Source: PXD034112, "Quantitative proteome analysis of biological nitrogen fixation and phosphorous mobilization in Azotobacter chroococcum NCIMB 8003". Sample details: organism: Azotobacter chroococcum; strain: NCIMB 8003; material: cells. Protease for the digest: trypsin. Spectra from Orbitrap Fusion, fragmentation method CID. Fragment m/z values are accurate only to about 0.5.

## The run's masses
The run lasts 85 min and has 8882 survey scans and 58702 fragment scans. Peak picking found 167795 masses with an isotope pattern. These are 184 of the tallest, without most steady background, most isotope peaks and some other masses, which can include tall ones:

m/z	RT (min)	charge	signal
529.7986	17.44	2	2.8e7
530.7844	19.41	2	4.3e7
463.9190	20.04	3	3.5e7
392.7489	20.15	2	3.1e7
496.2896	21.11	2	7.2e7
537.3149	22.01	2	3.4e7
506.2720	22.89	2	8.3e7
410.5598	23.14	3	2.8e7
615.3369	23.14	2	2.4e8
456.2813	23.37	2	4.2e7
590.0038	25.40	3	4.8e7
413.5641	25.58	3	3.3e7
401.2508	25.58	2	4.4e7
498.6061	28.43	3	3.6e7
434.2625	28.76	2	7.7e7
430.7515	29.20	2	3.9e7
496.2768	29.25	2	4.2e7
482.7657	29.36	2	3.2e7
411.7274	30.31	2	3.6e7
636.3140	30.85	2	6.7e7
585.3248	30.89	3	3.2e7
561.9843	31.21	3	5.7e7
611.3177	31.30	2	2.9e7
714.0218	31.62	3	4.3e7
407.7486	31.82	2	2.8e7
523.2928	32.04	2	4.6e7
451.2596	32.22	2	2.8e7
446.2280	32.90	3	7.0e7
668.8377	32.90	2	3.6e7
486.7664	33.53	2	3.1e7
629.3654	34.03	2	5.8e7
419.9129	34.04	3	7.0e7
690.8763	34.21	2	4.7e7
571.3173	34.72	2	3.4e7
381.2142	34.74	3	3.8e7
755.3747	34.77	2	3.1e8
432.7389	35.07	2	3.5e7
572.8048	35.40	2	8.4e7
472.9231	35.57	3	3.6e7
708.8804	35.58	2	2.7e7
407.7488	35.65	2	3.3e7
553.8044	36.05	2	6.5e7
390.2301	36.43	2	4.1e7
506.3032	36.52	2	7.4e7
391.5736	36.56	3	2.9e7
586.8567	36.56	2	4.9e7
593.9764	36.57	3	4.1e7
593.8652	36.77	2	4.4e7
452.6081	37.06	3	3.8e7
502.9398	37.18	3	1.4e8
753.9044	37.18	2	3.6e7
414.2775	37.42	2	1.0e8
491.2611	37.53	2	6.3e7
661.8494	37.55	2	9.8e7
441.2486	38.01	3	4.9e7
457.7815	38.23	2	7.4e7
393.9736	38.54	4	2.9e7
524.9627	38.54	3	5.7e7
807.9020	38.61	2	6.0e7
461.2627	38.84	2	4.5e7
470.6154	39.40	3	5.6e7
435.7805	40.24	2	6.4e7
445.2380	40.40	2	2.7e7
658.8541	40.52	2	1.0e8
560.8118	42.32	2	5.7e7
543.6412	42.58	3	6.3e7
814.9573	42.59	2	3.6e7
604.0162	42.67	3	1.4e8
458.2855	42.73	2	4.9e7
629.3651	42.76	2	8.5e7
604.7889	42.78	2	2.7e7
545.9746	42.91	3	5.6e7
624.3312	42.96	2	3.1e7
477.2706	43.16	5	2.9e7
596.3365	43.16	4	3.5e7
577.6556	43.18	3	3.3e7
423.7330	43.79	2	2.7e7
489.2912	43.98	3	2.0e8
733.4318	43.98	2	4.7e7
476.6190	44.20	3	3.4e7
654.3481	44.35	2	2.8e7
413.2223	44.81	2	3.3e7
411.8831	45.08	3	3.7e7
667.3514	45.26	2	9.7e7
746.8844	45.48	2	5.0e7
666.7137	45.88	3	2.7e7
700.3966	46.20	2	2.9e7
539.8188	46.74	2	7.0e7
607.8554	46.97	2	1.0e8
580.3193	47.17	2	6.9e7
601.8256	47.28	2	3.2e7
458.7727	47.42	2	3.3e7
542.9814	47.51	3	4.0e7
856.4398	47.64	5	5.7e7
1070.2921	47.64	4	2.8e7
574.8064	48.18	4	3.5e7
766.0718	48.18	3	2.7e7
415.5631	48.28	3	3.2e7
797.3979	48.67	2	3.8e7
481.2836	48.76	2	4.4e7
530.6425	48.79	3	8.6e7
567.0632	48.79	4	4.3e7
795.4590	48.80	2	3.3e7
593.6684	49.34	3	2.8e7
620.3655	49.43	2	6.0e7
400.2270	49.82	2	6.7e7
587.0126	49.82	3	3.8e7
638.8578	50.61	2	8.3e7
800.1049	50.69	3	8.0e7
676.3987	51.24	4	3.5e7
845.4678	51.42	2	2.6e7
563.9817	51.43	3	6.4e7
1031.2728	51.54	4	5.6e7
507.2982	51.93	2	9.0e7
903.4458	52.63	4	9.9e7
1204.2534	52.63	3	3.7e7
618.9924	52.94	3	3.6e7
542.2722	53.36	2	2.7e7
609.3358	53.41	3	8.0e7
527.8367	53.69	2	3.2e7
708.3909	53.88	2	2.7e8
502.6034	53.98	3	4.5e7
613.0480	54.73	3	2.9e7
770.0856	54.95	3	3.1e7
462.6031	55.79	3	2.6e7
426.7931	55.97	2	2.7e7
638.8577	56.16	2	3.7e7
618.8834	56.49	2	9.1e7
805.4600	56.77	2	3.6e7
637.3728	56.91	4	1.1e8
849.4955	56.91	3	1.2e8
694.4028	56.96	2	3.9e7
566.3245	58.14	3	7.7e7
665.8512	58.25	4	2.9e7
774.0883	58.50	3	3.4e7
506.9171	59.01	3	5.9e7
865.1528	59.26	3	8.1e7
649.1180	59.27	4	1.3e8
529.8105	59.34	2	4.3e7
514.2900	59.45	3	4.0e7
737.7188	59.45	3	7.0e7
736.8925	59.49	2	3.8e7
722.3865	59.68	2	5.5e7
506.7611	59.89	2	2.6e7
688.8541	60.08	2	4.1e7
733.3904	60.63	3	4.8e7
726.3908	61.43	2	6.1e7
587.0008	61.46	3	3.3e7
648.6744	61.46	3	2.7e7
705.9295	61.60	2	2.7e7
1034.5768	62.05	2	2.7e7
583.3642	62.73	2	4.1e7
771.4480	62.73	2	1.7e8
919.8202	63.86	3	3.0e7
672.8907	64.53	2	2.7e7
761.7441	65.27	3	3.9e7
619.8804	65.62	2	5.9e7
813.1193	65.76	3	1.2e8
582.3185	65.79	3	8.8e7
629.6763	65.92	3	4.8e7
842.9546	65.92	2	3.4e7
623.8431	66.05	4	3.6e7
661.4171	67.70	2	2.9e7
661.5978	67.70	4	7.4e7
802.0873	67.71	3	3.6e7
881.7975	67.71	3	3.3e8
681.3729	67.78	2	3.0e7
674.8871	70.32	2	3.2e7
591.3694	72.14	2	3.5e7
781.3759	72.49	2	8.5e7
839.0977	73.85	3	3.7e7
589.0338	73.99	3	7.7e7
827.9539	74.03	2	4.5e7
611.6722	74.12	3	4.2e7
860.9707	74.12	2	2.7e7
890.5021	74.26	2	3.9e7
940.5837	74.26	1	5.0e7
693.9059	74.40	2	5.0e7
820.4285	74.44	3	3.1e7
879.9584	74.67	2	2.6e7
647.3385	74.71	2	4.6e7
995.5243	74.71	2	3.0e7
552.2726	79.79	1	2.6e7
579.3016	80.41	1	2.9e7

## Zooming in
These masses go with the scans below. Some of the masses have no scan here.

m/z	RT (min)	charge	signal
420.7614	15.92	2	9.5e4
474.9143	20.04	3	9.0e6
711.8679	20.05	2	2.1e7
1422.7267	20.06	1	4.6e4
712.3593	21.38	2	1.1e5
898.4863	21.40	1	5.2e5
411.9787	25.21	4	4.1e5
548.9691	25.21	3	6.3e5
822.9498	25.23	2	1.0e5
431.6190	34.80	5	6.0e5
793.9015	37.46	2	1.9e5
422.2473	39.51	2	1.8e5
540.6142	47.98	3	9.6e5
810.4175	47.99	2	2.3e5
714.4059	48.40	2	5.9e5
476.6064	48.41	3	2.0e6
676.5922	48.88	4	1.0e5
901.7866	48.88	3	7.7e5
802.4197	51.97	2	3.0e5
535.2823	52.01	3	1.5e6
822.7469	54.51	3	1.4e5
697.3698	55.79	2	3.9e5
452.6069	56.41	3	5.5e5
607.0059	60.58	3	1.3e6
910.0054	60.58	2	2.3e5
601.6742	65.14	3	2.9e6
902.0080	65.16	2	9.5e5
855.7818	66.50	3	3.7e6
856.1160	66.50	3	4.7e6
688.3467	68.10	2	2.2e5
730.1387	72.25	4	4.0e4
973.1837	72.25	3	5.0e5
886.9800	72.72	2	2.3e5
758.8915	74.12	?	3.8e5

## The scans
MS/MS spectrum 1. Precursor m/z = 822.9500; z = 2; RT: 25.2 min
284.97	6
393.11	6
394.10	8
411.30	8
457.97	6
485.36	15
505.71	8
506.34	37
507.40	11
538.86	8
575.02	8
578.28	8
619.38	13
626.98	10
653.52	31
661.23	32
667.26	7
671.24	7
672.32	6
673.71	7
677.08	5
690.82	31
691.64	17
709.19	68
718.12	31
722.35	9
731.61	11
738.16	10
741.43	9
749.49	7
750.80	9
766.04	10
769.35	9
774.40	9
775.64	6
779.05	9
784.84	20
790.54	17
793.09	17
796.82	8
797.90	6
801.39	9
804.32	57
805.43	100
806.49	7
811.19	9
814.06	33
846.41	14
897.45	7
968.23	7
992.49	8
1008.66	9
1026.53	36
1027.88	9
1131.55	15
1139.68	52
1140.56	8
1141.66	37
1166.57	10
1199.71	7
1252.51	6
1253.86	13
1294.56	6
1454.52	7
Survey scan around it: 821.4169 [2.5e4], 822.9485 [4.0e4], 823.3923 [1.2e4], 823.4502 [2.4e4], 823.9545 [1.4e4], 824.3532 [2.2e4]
Sequence: YTKLIEEDGGKVHR
Match confidence: secure
Peak identities: {"b3": 393.11, "y3": 411.30, "b4": 506.34, "b4 iso1": 507.40, "b5": 619.38, "y11^2": 626.98, "y6": 653.52, "y12^2": 690.82, "y13^2": 741.43, "precursor-H2O^2": 814.06, "y8": 897.45, "b8": 992.49, "y9": 1026.53, "y10": 1139.68, "y10 iso1": 1140.56}

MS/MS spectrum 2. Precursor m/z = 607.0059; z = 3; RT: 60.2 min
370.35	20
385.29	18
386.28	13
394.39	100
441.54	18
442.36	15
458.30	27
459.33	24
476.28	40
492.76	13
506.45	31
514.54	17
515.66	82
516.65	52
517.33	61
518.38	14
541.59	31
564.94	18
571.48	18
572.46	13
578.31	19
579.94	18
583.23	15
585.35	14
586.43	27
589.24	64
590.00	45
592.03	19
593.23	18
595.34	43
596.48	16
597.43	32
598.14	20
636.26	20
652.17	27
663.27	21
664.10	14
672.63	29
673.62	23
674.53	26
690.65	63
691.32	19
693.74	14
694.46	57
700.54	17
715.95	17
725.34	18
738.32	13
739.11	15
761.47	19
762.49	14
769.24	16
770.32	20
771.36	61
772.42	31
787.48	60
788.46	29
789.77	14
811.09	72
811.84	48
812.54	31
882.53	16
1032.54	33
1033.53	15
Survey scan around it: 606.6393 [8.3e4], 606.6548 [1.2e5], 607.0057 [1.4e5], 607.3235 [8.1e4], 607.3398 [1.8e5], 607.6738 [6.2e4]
Sequence: KLQFPM[Oxidation]VGDPTLTISR
Match confidence: secure
Peak identities: {"b3": 370.35, "y7^2": 394.39, "y4-H2O": 458.30, "y4": 476.28, "b4": 517.33, "b4 iso1": 518.38, "y5": 589.24, "y12^2": 652.17, "b12^2": 672.63, "y13^2": 725.34, "b6": 761.47, "y7": 787.48, "y7 iso1": 788.46, "b9": 1032.54, "b9 iso1": 1033.53}

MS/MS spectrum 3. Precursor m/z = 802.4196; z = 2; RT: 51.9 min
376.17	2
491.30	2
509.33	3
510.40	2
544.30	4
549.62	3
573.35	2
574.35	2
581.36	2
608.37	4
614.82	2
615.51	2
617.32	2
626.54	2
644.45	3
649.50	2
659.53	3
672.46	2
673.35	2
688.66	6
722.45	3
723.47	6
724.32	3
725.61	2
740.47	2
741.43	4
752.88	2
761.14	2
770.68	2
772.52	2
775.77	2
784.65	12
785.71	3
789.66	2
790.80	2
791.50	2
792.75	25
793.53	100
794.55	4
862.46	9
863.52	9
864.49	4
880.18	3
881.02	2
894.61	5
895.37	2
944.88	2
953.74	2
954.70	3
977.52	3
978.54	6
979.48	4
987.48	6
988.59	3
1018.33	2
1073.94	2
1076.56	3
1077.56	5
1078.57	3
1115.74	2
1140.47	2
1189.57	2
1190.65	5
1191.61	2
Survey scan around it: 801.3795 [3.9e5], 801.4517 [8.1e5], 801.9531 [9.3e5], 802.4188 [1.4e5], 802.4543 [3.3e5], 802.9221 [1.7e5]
Sequence: MEDLQSQLDKLQR
Match confidence: secure
Peak identities: {"b3": 376.17, "y4": 544.30, "y5": 659.53, "y6": 772.52, "precursor-H2O^2": 793.53, "y8": 987.48, "y8 iso1": 988.59}

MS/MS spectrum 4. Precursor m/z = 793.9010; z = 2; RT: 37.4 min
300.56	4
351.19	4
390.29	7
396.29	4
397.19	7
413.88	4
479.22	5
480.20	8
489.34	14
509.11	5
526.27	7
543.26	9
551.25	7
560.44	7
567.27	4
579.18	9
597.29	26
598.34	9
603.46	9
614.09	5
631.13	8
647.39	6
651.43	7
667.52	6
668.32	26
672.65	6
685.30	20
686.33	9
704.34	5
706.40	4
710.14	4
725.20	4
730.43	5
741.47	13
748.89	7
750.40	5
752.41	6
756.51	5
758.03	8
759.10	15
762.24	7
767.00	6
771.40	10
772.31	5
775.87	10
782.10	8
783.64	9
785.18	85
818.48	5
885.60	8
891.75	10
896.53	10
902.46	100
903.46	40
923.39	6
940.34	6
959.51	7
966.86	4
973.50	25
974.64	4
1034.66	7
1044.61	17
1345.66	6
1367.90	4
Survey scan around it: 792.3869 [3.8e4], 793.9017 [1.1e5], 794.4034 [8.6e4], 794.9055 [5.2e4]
Sequence: QLGDEAAPSASAVNRT
Match confidence: secure
Peak identities: {"y3": 390.29, "b4-H2O": 396.29, "b4-NH3": 397.19, "y4": 489.34, "b5-NH3": 526.27, "b5": 543.26, "y5": 560.44, "b6-NH3": 597.29, "b6-NH3 iso1": 598.34, "y6": 647.39, "b7-NH3": 668.32, "b7": 685.30, "b7 iso1": 686.33, "precursor-H2O^2": 785.18, "y9": 902.46, "y9 iso1": 903.46, "b10-NH3": 923.39, "b10": 940.34, "y10": 973.50, "y10 iso1": 974.64, "y11": 1044.61, "y14": 1345.66}

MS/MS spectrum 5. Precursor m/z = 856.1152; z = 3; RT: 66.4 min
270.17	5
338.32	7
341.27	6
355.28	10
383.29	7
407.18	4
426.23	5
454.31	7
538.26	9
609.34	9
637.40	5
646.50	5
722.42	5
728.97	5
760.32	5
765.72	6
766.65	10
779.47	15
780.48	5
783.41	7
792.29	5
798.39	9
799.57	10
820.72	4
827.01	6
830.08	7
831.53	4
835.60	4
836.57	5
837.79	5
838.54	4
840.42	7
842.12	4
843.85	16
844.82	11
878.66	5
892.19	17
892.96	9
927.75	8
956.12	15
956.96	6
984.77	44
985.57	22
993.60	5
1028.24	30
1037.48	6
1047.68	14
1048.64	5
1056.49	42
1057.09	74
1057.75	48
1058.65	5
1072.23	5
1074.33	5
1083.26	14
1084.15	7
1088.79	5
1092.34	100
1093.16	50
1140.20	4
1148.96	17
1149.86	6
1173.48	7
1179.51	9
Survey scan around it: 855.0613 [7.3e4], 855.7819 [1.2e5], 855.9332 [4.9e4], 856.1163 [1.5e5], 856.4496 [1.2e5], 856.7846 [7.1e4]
Sequence: VGLIAGSGGASTFNQMEALDTLREK with an M+1 precursor
Match confidence: favoured
Close rivals: VGLIAGSGGASTFN[Deamidated]QMEALDTLREK [outside chance]
A deamidated peptide is hard to tell from a heavier isotope of the unmodified one.
Peak identities, assuming the first: {"b3": 270.17, "a4": 355.28, "b4": 383.29, "b5": 454.31, "y9^2": 538.26, "b8-H2O": 637.40, "y5": 646.50, "b10": 783.41, "y15^2": 892.19, "y16^2": 927.75, "y17^2": 956.12, "y18^2": 984.77, "y19^2": 1028.24, "y20-H2O^2": 1047.68, "y20^2": 1056.49, "y21-H2O^2": 1083.26, "y21^2": 1092.34, "y22^2": 1148.96}

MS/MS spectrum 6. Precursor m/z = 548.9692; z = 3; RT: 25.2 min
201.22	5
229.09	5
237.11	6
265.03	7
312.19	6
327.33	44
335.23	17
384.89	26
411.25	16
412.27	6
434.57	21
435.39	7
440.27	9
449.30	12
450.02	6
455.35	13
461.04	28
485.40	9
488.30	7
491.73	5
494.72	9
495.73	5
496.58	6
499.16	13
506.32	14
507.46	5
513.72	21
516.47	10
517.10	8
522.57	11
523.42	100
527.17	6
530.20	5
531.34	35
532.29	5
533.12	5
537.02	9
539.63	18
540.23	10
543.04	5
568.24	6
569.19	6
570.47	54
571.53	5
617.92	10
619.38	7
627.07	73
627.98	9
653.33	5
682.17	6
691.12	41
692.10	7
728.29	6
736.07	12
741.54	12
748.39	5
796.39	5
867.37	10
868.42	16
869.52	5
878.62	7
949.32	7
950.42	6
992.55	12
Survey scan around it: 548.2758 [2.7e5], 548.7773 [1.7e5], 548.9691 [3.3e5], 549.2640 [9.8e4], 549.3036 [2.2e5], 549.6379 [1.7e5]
Same neutral mass as scan 1, at another charge and at about the same time. Recurring here: that scan's b4, b5, b8, y3, y6, y11^2, y12^2 and y13^2.
Sequence: YTKLIEEDGGKVHR
Match confidence: secure
Peak identities: {"a2": 237.11, "b2": 265.03, "y2": 312.19, "y6^2": 327.33, "y7^2": 384.89, "y3": 411.25, "y3 iso1": 412.27, "y8-H2O^2": 440.27, "y8^2": 449.30, "y12^3": 461.04, "y13^3": 494.72, "b4": 506.32, "b4 iso1": 507.46, "y9^2": 513.72, "b9-H2O^2": 516.47, "y10^2": 570.47, "b11^2 or y11-H2O^2": 617.92, "b5": 619.38, "y11^2": 627.07, "y6": 653.33, "y12^2": 691.12, "b13^2": 736.07, "y13^2": 741.54, "b6": 748.39, "b8": 992.55}

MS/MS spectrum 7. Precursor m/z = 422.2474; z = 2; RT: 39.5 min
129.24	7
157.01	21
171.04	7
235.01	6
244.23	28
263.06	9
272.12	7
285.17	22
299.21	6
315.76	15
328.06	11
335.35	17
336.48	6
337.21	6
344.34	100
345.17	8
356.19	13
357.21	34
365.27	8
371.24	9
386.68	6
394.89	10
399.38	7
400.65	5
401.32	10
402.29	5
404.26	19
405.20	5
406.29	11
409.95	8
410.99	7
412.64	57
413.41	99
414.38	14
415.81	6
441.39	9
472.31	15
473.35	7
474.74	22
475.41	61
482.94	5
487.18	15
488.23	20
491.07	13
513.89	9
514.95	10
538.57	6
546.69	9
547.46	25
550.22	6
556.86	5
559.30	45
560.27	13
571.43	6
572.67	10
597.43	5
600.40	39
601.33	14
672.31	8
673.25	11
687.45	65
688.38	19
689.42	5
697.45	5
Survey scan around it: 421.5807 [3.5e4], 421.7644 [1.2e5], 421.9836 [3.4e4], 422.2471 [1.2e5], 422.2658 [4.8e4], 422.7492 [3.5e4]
Sequence: GVQAMLPK
Match confidence: secure
Peak identities: {"b2": 157.01, "y2": 244.23, "b3": 285.17, "y6^2": 344.34, "b4": 356.19, "y3": 357.21, "precursor-H2O^2": 413.41, "b5": 487.18, "y4": 488.23, "y5": 559.30, "y5 iso1": 560.27, "b6": 600.40, "b6 iso1": 601.33, "y6": 687.45, "y6 iso1": 688.38, "b7": 697.45}

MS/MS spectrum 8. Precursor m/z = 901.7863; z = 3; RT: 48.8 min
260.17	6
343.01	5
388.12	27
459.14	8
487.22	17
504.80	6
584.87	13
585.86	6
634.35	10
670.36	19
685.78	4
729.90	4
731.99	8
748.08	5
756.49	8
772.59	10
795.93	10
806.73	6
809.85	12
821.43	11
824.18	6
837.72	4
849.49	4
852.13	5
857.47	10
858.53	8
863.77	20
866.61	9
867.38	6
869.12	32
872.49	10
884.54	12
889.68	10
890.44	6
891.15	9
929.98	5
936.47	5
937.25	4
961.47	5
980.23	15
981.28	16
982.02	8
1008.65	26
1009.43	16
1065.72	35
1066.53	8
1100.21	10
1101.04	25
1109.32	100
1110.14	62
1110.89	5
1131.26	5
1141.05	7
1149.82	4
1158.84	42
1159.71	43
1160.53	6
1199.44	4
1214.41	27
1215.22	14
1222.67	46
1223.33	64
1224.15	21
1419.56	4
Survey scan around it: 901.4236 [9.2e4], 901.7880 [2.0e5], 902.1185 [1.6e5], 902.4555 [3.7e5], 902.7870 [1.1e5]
Sequence: VC[Carbamidomethyl]QVSNGSETFQVVC[Carbamidomethyl]GAPNARPGIR
Match confidence: secure
Peak identities: {"b2": 260.17, "b3": 388.12, "a4": 459.14, "b4": 487.22, "y10^2": 504.80, "y11^2": 584.87, "y12^2": 634.35, "b6-H2O": 670.36, "y14^2": 748.08, "y15^2": 821.43, "y24^3": 869.12, "y17^2": 936.47, "b9": 961.47, "y18^2": 980.23, "y10 or y19^2": 1008.65, "y20^2": 1065.72, "y21-H2O^2": 1100.21, "y21^2": 1109.32, "y22^2": 1158.84, "y23^2": 1222.67, "b13-NH3": 1419.56}

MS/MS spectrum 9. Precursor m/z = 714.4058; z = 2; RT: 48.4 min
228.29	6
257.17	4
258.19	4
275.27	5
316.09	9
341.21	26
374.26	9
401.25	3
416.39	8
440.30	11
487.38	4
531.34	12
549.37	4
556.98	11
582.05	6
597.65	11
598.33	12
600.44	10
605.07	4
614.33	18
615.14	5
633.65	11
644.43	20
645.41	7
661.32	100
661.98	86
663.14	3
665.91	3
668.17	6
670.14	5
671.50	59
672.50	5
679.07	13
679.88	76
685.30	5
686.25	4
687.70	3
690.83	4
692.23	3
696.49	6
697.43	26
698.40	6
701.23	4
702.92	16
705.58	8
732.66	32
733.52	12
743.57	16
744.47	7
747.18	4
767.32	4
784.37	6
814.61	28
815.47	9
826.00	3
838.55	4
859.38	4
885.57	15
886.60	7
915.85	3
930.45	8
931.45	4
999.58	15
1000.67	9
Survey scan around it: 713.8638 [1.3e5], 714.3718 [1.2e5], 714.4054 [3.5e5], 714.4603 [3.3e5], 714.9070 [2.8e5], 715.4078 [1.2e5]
Sequence: AEDLNAAVIDLKR
Match confidence: secure
Peak identities: {"b3": 316.09, "a4": 401.25, "y3": 416.39, "y4": 531.34, "y10^2": 556.98, "b6": 614.33, "b6 iso1": 615.14, "y5": 644.43, "y5 iso1": 645.41, "y12^2": 679.07, "b7": 685.30, "y6": 743.57, "y6 iso1": 744.47, "b8-NH3": 767.32, "b8": 784.37, "y7": 814.61, "y7 iso1": 815.47, "y8": 885.57, "y8 iso1": 886.60, "y9": 999.58, "y9 iso1": 1000.67}

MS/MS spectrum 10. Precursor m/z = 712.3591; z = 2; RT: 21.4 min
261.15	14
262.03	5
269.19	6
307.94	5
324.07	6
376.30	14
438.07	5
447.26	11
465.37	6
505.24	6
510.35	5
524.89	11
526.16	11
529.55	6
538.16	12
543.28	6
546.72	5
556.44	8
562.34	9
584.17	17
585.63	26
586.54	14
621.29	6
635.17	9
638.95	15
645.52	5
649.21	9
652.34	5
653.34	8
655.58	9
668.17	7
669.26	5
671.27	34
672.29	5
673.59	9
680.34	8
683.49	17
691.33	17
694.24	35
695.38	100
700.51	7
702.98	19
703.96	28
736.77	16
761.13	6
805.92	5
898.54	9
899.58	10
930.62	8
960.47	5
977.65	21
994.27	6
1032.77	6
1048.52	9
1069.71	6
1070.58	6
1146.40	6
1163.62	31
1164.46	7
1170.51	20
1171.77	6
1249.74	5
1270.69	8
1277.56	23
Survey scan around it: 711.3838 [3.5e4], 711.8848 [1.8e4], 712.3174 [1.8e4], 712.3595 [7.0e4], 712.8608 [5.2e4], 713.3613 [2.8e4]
Sequence: GPVTGNNISHAN[Deamidated]NK
Match confidence: probable
Close rivals: GPVTGNNISHANN[Deamidated]K [outside chance]
Too few site-determining ions to place the modification firmly.
Peak identities, assuming the first: {"y2": 261.15, "y3": 376.30, "y4": 447.26, "b11^2": 524.89, "b6": 526.16, "y5": 584.17, "y11^2": 585.63, "y12^2": 635.17, "y6-H2O": 653.34, "y6": 671.27, "y6 iso1": 672.29, "y8": 898.54, "b10-NH3": 960.47, "b10": 977.65, "b11": 1048.52, "b12-NH3": 1146.40, "b12": 1163.62, "b12 iso1": 1164.46, "y11": 1170.51, "b13": 1277.56}

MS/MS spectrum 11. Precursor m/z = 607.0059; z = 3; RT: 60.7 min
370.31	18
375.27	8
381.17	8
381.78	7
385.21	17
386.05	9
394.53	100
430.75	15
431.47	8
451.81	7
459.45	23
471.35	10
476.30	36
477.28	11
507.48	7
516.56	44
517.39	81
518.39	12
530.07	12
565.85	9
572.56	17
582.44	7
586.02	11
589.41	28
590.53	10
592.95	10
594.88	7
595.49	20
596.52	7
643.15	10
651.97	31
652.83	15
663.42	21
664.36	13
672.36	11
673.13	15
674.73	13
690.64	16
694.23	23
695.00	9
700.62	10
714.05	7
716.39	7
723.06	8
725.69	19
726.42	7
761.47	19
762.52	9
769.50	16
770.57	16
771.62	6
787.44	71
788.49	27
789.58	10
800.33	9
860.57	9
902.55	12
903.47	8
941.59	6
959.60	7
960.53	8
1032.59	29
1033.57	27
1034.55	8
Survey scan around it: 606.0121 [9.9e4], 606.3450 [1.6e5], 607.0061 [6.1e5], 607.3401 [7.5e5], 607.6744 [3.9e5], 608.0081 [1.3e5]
The same precursor as scan 2. Shared peaks include scan 2's b6, b9, y4, y5, y7, y7^2, y12^2 and y13^2.
Sequence: KLQFPM[Oxidation]VGDPTLTISR
Match confidence: secure
Peak identities: {"b3": 370.31, "y3": 375.27, "y7^2": 394.53, "y8^2": 451.81, "b8^2": 459.45, "y4": 476.30, "y4 iso1": 477.28, "b9^2": 516.56, "b4": 517.39, "b4 iso1": 518.39, "y10^2": 530.07, "y5": 589.41, "y5 iso1": 590.53, "y12^2": 651.97, "b12-H2O^2": 663.42, "b13-H2O^2": 714.05, "y13-H2O^2": 716.39, "b13^2": 723.06, "y13^2": 725.69, "b6": 761.47, "b6 iso1": 762.52, "y7-H2O": 769.50, "y7": 787.44, "y7 iso1": 788.49, "b7": 860.57, "y8": 902.55, "y8 iso1": 903.47, "y9-H2O": 941.59, "y9": 959.60, "b9": 1032.59}

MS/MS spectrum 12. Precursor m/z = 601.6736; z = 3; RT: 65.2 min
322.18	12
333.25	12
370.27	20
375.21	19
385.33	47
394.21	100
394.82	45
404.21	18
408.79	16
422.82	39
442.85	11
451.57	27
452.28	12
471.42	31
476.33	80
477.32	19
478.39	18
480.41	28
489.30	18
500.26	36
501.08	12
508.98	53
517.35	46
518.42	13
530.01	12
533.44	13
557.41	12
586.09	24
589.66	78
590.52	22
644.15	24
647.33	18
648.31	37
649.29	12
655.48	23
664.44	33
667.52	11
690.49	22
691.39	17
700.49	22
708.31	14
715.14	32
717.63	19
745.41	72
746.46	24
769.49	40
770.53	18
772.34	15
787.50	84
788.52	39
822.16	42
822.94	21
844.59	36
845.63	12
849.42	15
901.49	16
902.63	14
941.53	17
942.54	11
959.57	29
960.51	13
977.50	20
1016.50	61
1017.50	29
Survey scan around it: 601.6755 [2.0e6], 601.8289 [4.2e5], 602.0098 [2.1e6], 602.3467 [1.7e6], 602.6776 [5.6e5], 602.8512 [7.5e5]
Against scan 2, this peptide measures about 16.00 Da lighter. Shared peaks include scan 2's b3, b4, y4 and y7. Shifted by that mass, divided by the ion's charge: scan 2's b6 to 745.41, b9 to 1016.50, b12^2 to 664.44, y12^2 to 644.15, y13^2 to 717.63.
Sequence: KLQFPMVGDPTLTISR
Match confidence: secure
Peak identities: {"b3": 370.27, "y3": 375.21, "b7^2": 422.82, "b8^2 or y8^2": 451.57, "y4": 476.33, "y4 iso1": 477.32, "y9^2": 480.41, "a4": 489.30, "b9^2": 508.98, "b4": 517.35, "b4 iso1": 518.42, "y10^2": 530.01, "b10^2": 557.41, "y12^2": 644.15, "b12^2": 664.44, "y6": 690.49, "b13^2": 715.14, "y13^2": 717.63, "b6": 745.41, "b6 iso1": 746.46, "y7": 787.50, "y7 iso1": 788.52, "b7": 844.59, "b7 iso1": 845.63, "b8": 901.49, "y9": 959.57, "y9 iso1": 960.51, "b9": 1016.50, "b9 iso1": 1017.50}

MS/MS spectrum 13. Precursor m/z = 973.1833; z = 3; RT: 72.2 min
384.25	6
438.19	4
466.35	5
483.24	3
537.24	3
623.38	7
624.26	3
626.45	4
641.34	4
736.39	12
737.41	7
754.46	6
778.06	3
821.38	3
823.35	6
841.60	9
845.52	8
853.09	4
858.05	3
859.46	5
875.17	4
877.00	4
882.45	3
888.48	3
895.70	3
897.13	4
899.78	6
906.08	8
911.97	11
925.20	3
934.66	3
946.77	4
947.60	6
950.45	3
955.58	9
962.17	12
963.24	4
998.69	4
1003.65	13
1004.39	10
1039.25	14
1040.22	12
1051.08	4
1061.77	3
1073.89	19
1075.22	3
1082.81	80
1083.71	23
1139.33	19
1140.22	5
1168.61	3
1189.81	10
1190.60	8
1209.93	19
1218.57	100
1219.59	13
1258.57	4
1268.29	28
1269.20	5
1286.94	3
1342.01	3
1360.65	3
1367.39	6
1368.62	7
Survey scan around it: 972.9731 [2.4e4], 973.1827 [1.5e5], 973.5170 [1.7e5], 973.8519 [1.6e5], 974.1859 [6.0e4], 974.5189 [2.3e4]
Sequence: AIAQVGTISANSDESIGNIIAEAM[Oxidation]NKVGK
Match confidence: probable
Peak identities: {"b4": 384.25, "b5-NH3": 466.35, "b5": 483.24, "b7-H2O": 623.38, "b7": 641.34, "b8-H2O": 736.39, "b8": 754.46, "b9": 841.60, "y27^3": 911.97, "y18^2": 946.77, "y19^2": 1003.65, "b21-H2O^2": 1004.39, "y20^2": 1039.25, "y21-H2O^2 or y21-NH3^2": 1073.89, "y21^2": 1082.81, "y22^2": 1139.33, "y23^2 or y11": 1189.81, "y24^2": 1218.57, "y13": 1360.65, "y27^2": 1367.39}

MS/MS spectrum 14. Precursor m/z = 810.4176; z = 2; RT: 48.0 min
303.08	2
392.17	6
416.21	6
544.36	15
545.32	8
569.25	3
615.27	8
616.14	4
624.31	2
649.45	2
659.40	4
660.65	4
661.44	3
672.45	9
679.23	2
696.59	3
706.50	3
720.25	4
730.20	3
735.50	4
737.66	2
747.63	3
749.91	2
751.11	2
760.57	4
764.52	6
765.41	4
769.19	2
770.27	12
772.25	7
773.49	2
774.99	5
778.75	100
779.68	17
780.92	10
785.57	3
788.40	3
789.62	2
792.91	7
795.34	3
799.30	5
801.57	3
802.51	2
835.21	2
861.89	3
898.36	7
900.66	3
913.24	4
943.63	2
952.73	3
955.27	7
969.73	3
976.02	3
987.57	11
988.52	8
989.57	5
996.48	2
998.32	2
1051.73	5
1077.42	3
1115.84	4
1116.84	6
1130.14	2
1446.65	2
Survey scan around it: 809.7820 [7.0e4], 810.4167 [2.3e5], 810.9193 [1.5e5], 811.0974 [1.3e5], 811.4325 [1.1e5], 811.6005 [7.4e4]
Relative to scan 3, the neutral mass is about 16.00 Da heavier. Recurring here: scan 3's y4, y5 and y8. Moved by the same mass: that scan's b3 to 392.17.
Sequence: M[Oxidation]EDLQSQLDKLQR
Match confidence: secure
Peak identities: {"y2": 303.08, "b3": 392.17, "y3": 416.21, "y4": 544.36, "b5-H2O": 615.27, "y5": 659.40, "y11^2": 672.45, "b6": 720.25, "y7": 900.66, "y8": 987.57, "y8 iso1": 988.52}

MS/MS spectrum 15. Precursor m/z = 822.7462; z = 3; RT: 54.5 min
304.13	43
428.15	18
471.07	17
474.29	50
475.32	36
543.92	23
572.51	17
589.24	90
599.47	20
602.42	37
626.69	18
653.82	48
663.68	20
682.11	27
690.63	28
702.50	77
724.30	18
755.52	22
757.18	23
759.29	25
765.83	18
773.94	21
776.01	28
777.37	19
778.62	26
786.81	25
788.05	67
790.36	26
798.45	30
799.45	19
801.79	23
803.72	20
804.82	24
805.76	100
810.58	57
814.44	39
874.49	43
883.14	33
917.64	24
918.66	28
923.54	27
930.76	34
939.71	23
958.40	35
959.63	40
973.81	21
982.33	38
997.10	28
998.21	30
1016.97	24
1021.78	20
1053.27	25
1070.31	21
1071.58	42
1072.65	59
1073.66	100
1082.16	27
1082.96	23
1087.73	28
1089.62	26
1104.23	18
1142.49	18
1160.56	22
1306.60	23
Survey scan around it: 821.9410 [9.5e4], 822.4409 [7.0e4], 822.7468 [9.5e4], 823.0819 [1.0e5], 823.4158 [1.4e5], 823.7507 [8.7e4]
Sequence: EMTAAQSKELAGYQQQLDGIER
Match confidence: secure
Peak identities: {"y2": 304.13, "y4": 474.29, "y9^2": 543.92, "y5": 589.24, "y11^2": 653.82, "y6 or y19^3": 702.50, "y14^2": 810.58, "y15^2": 874.49, "b16^2": 883.14, "b17^2": 939.71, "y8": 958.40, "y17^2": 982.33, "b18^2": 997.10, "y19^2": 1053.27, "b20^2": 1082.16, "b10": 1089.62, "b11-H2O": 1142.49, "b11": 1160.56, "y11": 1306.60}

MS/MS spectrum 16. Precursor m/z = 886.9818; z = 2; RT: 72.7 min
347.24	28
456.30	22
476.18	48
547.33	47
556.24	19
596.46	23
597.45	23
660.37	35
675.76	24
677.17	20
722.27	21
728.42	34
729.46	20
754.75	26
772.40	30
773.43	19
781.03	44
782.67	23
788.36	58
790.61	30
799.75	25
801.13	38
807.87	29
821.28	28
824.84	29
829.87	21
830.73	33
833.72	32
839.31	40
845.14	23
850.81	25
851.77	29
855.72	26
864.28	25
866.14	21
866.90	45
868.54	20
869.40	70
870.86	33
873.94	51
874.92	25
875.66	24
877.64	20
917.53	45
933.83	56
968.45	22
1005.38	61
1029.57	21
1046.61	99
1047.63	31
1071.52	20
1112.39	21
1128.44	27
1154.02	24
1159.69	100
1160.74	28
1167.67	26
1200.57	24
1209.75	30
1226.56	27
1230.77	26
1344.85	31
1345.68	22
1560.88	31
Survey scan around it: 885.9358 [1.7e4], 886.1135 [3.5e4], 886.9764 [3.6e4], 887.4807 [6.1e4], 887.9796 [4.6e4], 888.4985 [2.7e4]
Sequence: LVSENALEEQLAESLK
Match confidence: secure
Peak identities: {"y3": 347.24, "y4": 476.18, "y5": 547.33, "b6-H2O": 596.46, "y6": 660.37, "y14^2": 781.03, "y7": 788.36, "y15^2": 830.73, "y8": 917.53, "b9-NH3": 968.45, "y9-NH3": 1029.57, "y9": 1046.61, "y9 iso1": 1047.63, "y10": 1159.69, "y10 iso1": 1160.74, "b11": 1226.56, "y11": 1230.77, "y12": 1344.85, "y12 iso1": 1345.68, "y14": 1560.88}

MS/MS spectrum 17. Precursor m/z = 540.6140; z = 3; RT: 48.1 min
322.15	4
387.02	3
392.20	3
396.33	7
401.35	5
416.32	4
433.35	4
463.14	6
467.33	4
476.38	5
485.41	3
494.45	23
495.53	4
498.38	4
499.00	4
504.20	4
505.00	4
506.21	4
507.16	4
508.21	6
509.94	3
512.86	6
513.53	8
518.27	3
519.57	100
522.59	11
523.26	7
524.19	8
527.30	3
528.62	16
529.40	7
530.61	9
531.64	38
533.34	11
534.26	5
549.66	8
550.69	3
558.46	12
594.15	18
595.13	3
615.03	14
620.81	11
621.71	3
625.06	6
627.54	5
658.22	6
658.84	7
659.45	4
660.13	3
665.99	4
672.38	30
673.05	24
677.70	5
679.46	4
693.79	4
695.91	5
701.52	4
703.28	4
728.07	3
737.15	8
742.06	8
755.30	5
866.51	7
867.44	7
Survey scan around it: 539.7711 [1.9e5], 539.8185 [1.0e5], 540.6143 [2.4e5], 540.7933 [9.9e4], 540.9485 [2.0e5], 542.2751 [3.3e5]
Sequence: M[Oxidation]EDLQSQLDKLQR
Match confidence: secure
Peak identities: {"b3": 392.20, "y8^2": 494.45, "y9^2": 558.46, "b10-H2O^2 or b10-NH3^2": 594.15, "y10^2": 615.03, "y11^2": 672.38}

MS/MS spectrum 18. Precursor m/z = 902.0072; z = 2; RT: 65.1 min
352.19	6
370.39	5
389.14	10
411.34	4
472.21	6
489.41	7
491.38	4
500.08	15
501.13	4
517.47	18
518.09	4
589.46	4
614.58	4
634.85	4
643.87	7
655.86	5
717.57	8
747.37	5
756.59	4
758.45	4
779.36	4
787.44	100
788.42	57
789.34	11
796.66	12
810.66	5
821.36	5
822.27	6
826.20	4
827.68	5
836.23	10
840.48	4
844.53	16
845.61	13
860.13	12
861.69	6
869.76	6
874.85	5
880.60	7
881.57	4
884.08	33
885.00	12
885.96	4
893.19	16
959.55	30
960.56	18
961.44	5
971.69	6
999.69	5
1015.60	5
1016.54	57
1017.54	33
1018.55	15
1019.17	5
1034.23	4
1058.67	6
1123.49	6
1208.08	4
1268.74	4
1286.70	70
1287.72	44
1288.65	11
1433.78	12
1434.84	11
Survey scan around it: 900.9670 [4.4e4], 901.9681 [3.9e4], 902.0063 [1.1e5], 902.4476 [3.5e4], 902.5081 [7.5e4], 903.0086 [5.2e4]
The same neutral mass as scan 12, at another charge and at about the same time. Recurring here: that scan's b3, b4, b7, b9, y7, y9 and y12^2.
Sequence: KLQFPMVGDPTLTISR
Match confidence: probable
Peak identities: {"b3-H2O": 352.19, "b3": 370.39, "a4": 489.41, "b4": 517.47, "y5": 589.46, "y12^2": 643.87, "y13^2 or a6": 717.57, "y7": 787.44, "y7 iso1": 788.42, "b7": 844.53, "precursor-H2O^2": 893.19, "y9": 959.55, "y9 iso1": 960.56, "b9": 1016.54, "b9 iso1": 1017.54, "y10": 1058.67, "y12-H2O": 1268.74, "y12": 1286.70, "y12 iso1": 1287.72, "y13": 1433.78, "y13 iso1": 1434.84}

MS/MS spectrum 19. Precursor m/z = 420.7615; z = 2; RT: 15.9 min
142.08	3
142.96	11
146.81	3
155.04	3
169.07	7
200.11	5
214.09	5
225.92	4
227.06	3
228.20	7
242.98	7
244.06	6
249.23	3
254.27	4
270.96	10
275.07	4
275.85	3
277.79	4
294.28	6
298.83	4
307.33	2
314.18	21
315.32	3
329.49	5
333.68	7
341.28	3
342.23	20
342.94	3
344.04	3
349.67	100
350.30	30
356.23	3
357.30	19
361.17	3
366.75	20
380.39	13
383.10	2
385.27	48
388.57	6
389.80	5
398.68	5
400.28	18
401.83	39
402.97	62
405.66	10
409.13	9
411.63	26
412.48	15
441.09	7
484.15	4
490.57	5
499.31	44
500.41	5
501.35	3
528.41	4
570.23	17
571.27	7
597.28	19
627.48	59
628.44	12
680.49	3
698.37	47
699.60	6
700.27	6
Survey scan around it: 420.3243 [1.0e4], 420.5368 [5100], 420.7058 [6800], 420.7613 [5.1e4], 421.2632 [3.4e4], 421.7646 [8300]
Sequence: AAAGAVRPK
Match confidence: secure
Peak identities: {"b2": 142.96, "b3": 214.09, "b4": 270.96, "y6^2 or a5": 314.18, "b5": 342.23, "y7^2": 349.67, "y8^2": 385.27, "y3": 400.28, "precursor-H2O^2": 411.63, "b6": 441.09, "y4": 499.31, "y4 iso1": 500.41, "y5": 570.23, "y5 iso1": 571.27, "b7": 597.28, "y6": 627.48, "y6 iso1": 628.44, "y7": 698.37}

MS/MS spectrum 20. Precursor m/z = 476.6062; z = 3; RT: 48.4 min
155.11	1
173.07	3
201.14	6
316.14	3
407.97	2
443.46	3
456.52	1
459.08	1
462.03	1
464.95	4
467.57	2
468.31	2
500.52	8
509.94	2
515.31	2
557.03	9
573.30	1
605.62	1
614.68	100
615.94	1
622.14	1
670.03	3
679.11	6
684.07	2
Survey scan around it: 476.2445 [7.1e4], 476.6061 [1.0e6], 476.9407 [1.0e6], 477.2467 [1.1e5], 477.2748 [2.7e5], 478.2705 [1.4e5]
Same neutral mass as scan 9, in a different charge state and at about the same time. Shared peaks include that scan's b3, y10^2 and y12^2.
Sequence: AEDLNAAVIDLKR
Match confidence: secure
Peak identities: {"a2": 173.07, "b2": 201.14, "b3": 316.14, "y8^2": 443.46, "y9^2": 500.52, "y10^2": 557.03, "y11^2": 614.68, "y12-H2O^2": 670.03, "y12^2": 679.11}

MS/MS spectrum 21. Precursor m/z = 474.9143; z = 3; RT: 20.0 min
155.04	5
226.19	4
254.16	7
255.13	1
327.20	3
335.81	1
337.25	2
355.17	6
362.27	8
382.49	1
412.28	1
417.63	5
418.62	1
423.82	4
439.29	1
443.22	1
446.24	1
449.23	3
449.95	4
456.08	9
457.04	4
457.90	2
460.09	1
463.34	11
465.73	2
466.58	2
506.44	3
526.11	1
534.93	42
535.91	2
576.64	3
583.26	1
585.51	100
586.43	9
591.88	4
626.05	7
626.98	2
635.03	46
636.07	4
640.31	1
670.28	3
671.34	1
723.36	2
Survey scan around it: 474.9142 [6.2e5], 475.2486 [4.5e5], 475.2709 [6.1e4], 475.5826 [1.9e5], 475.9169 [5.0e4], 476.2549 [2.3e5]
Sequence: GPVTGNNISHANNK
Match confidence: secure
Peak identities: {"b2": 155.04, "a3": 226.19, "b3": 254.16, "b4-H2O": 337.25, "b4": 355.17, "y8^2": 449.23, "y13^3": 456.08, "y9^2": 506.44, "y10^2": 534.93, "y11^2": 585.51, "y12^2": 635.03, "y6": 670.28, "y6 iso1": 671.34}

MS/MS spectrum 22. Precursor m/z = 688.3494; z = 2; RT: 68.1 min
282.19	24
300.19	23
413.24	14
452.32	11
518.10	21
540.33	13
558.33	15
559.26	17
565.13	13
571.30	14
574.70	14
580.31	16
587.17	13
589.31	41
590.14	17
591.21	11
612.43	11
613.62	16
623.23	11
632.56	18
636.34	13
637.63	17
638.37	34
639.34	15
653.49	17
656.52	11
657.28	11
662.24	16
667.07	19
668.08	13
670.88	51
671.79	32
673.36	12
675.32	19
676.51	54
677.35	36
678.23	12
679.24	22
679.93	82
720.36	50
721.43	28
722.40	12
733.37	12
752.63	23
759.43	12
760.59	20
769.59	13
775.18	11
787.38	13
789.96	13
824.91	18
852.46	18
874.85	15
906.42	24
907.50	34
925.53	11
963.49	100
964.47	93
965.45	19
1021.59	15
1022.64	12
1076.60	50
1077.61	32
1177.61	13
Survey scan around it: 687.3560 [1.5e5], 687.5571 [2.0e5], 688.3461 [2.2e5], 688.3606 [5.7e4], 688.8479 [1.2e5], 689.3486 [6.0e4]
Sequence: TPTIGWMADLDR
Match confidence: secure
Peak identities: {"b3-H2O": 282.19, "b3": 300.19, "b4": 413.24, "b5-H2O": 452.32, "y5-H2O": 571.30, "y5": 589.31, "y5 iso1": 590.14, "precursor-H2O^2": 679.24, "y6": 720.36, "y6 iso1": 721.43, "a7": 759.43, "b7": 787.38, "y7": 906.42, "y8": 963.49, "y9": 1076.60, "y9 iso1": 1077.61, "y10": 1177.61}

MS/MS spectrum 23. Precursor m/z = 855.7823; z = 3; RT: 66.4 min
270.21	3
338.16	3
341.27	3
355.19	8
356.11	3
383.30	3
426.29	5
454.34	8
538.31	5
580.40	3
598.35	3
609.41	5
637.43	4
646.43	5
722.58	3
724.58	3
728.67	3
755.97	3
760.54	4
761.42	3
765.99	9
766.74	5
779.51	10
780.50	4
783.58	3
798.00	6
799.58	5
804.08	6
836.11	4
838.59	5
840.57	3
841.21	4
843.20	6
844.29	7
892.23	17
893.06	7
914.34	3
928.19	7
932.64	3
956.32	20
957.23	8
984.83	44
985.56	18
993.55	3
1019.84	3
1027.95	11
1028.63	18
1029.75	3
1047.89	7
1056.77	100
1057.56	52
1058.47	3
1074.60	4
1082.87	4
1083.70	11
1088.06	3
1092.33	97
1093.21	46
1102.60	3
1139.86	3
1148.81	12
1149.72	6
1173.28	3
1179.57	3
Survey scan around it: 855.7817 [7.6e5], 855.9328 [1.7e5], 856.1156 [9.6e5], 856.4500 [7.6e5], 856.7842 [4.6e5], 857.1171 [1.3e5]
Sequence: VGLIAGSGGASTFNQMEALDTLREK
Match confidence: secure
Peak identities: {"b3": 270.21, "a4": 355.19, "b4": 383.30, "b5": 454.34, "b7-H2O": 580.40, "b7": 598.35, "y5": 646.43, "y12^2": 724.58, "b10": 783.58, "y15^2": 892.23, "y17^2": 956.32, "y18^2": 984.83, "y19^2": 1027.95, "y20^2": 1056.77, "y9": 1074.60, "y21^2": 1092.33, "y22^2": 1148.81}

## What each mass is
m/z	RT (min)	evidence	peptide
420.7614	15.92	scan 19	AAAGAVRPK
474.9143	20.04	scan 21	GPVTGNNISHANNK
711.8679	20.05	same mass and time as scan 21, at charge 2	GPVTGNNISHANNK
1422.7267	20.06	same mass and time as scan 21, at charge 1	GPVTGNNISHANNK
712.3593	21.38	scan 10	GPVTGNNISHAN[Deamidated]NK (site uncertain)
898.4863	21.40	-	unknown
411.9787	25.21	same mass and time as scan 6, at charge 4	YTKLIEEDGGKVHR
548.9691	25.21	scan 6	YTKLIEEDGGKVHR
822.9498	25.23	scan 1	YTKLIEEDGGKVHR
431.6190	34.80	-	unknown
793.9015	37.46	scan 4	QLGDEAAPSASAVNRT
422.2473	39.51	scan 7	GVQAMLPK
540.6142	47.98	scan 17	M[Oxidation]EDLQSQLDKLQR
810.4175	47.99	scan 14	M[Oxidation]EDLQSQLDKLQR
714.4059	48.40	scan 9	AEDLNAAVIDLKR
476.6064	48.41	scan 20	AEDLNAAVIDLKR
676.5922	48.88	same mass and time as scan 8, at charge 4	VC[Carbamidomethyl]QVSNGSETFQVVC[Carbamidomethyl]GAPNARPGIR
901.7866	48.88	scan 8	VC[Carbamidomethyl]QVSNGSETFQVVC[Carbamidomethyl]GAPNARPGIR
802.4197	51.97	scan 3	MEDLQSQLDKLQR
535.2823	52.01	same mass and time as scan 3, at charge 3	MEDLQSQLDKLQR
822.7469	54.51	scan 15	EMTAAQSKELAGYQQQLDGIER
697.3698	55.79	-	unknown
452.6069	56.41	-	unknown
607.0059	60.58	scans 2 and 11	KLQFPM[Oxidation]VGDPTLTISR
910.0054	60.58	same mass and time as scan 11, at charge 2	KLQFPM[Oxidation]VGDPTLTISR
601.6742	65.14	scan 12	KLQFPMVGDPTLTISR
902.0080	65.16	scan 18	KLQFPMVGDPTLTISR
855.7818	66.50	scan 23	VGLIAGSGGASTFNQMEALDTLREK
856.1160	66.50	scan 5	VGLIAGSGGASTFNQMEALDTLREK with an M+1 precursor (uncertain)
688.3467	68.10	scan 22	TPTIGWMADLDR
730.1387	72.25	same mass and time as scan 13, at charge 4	AIAQVGTISANSDESIGNIIAEAM[Oxidation]NKVGK
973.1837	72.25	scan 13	AIAQVGTISANSDESIGNIIAEAM[Oxidation]NKVGK
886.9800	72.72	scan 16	LVSENALEEQLAESLK
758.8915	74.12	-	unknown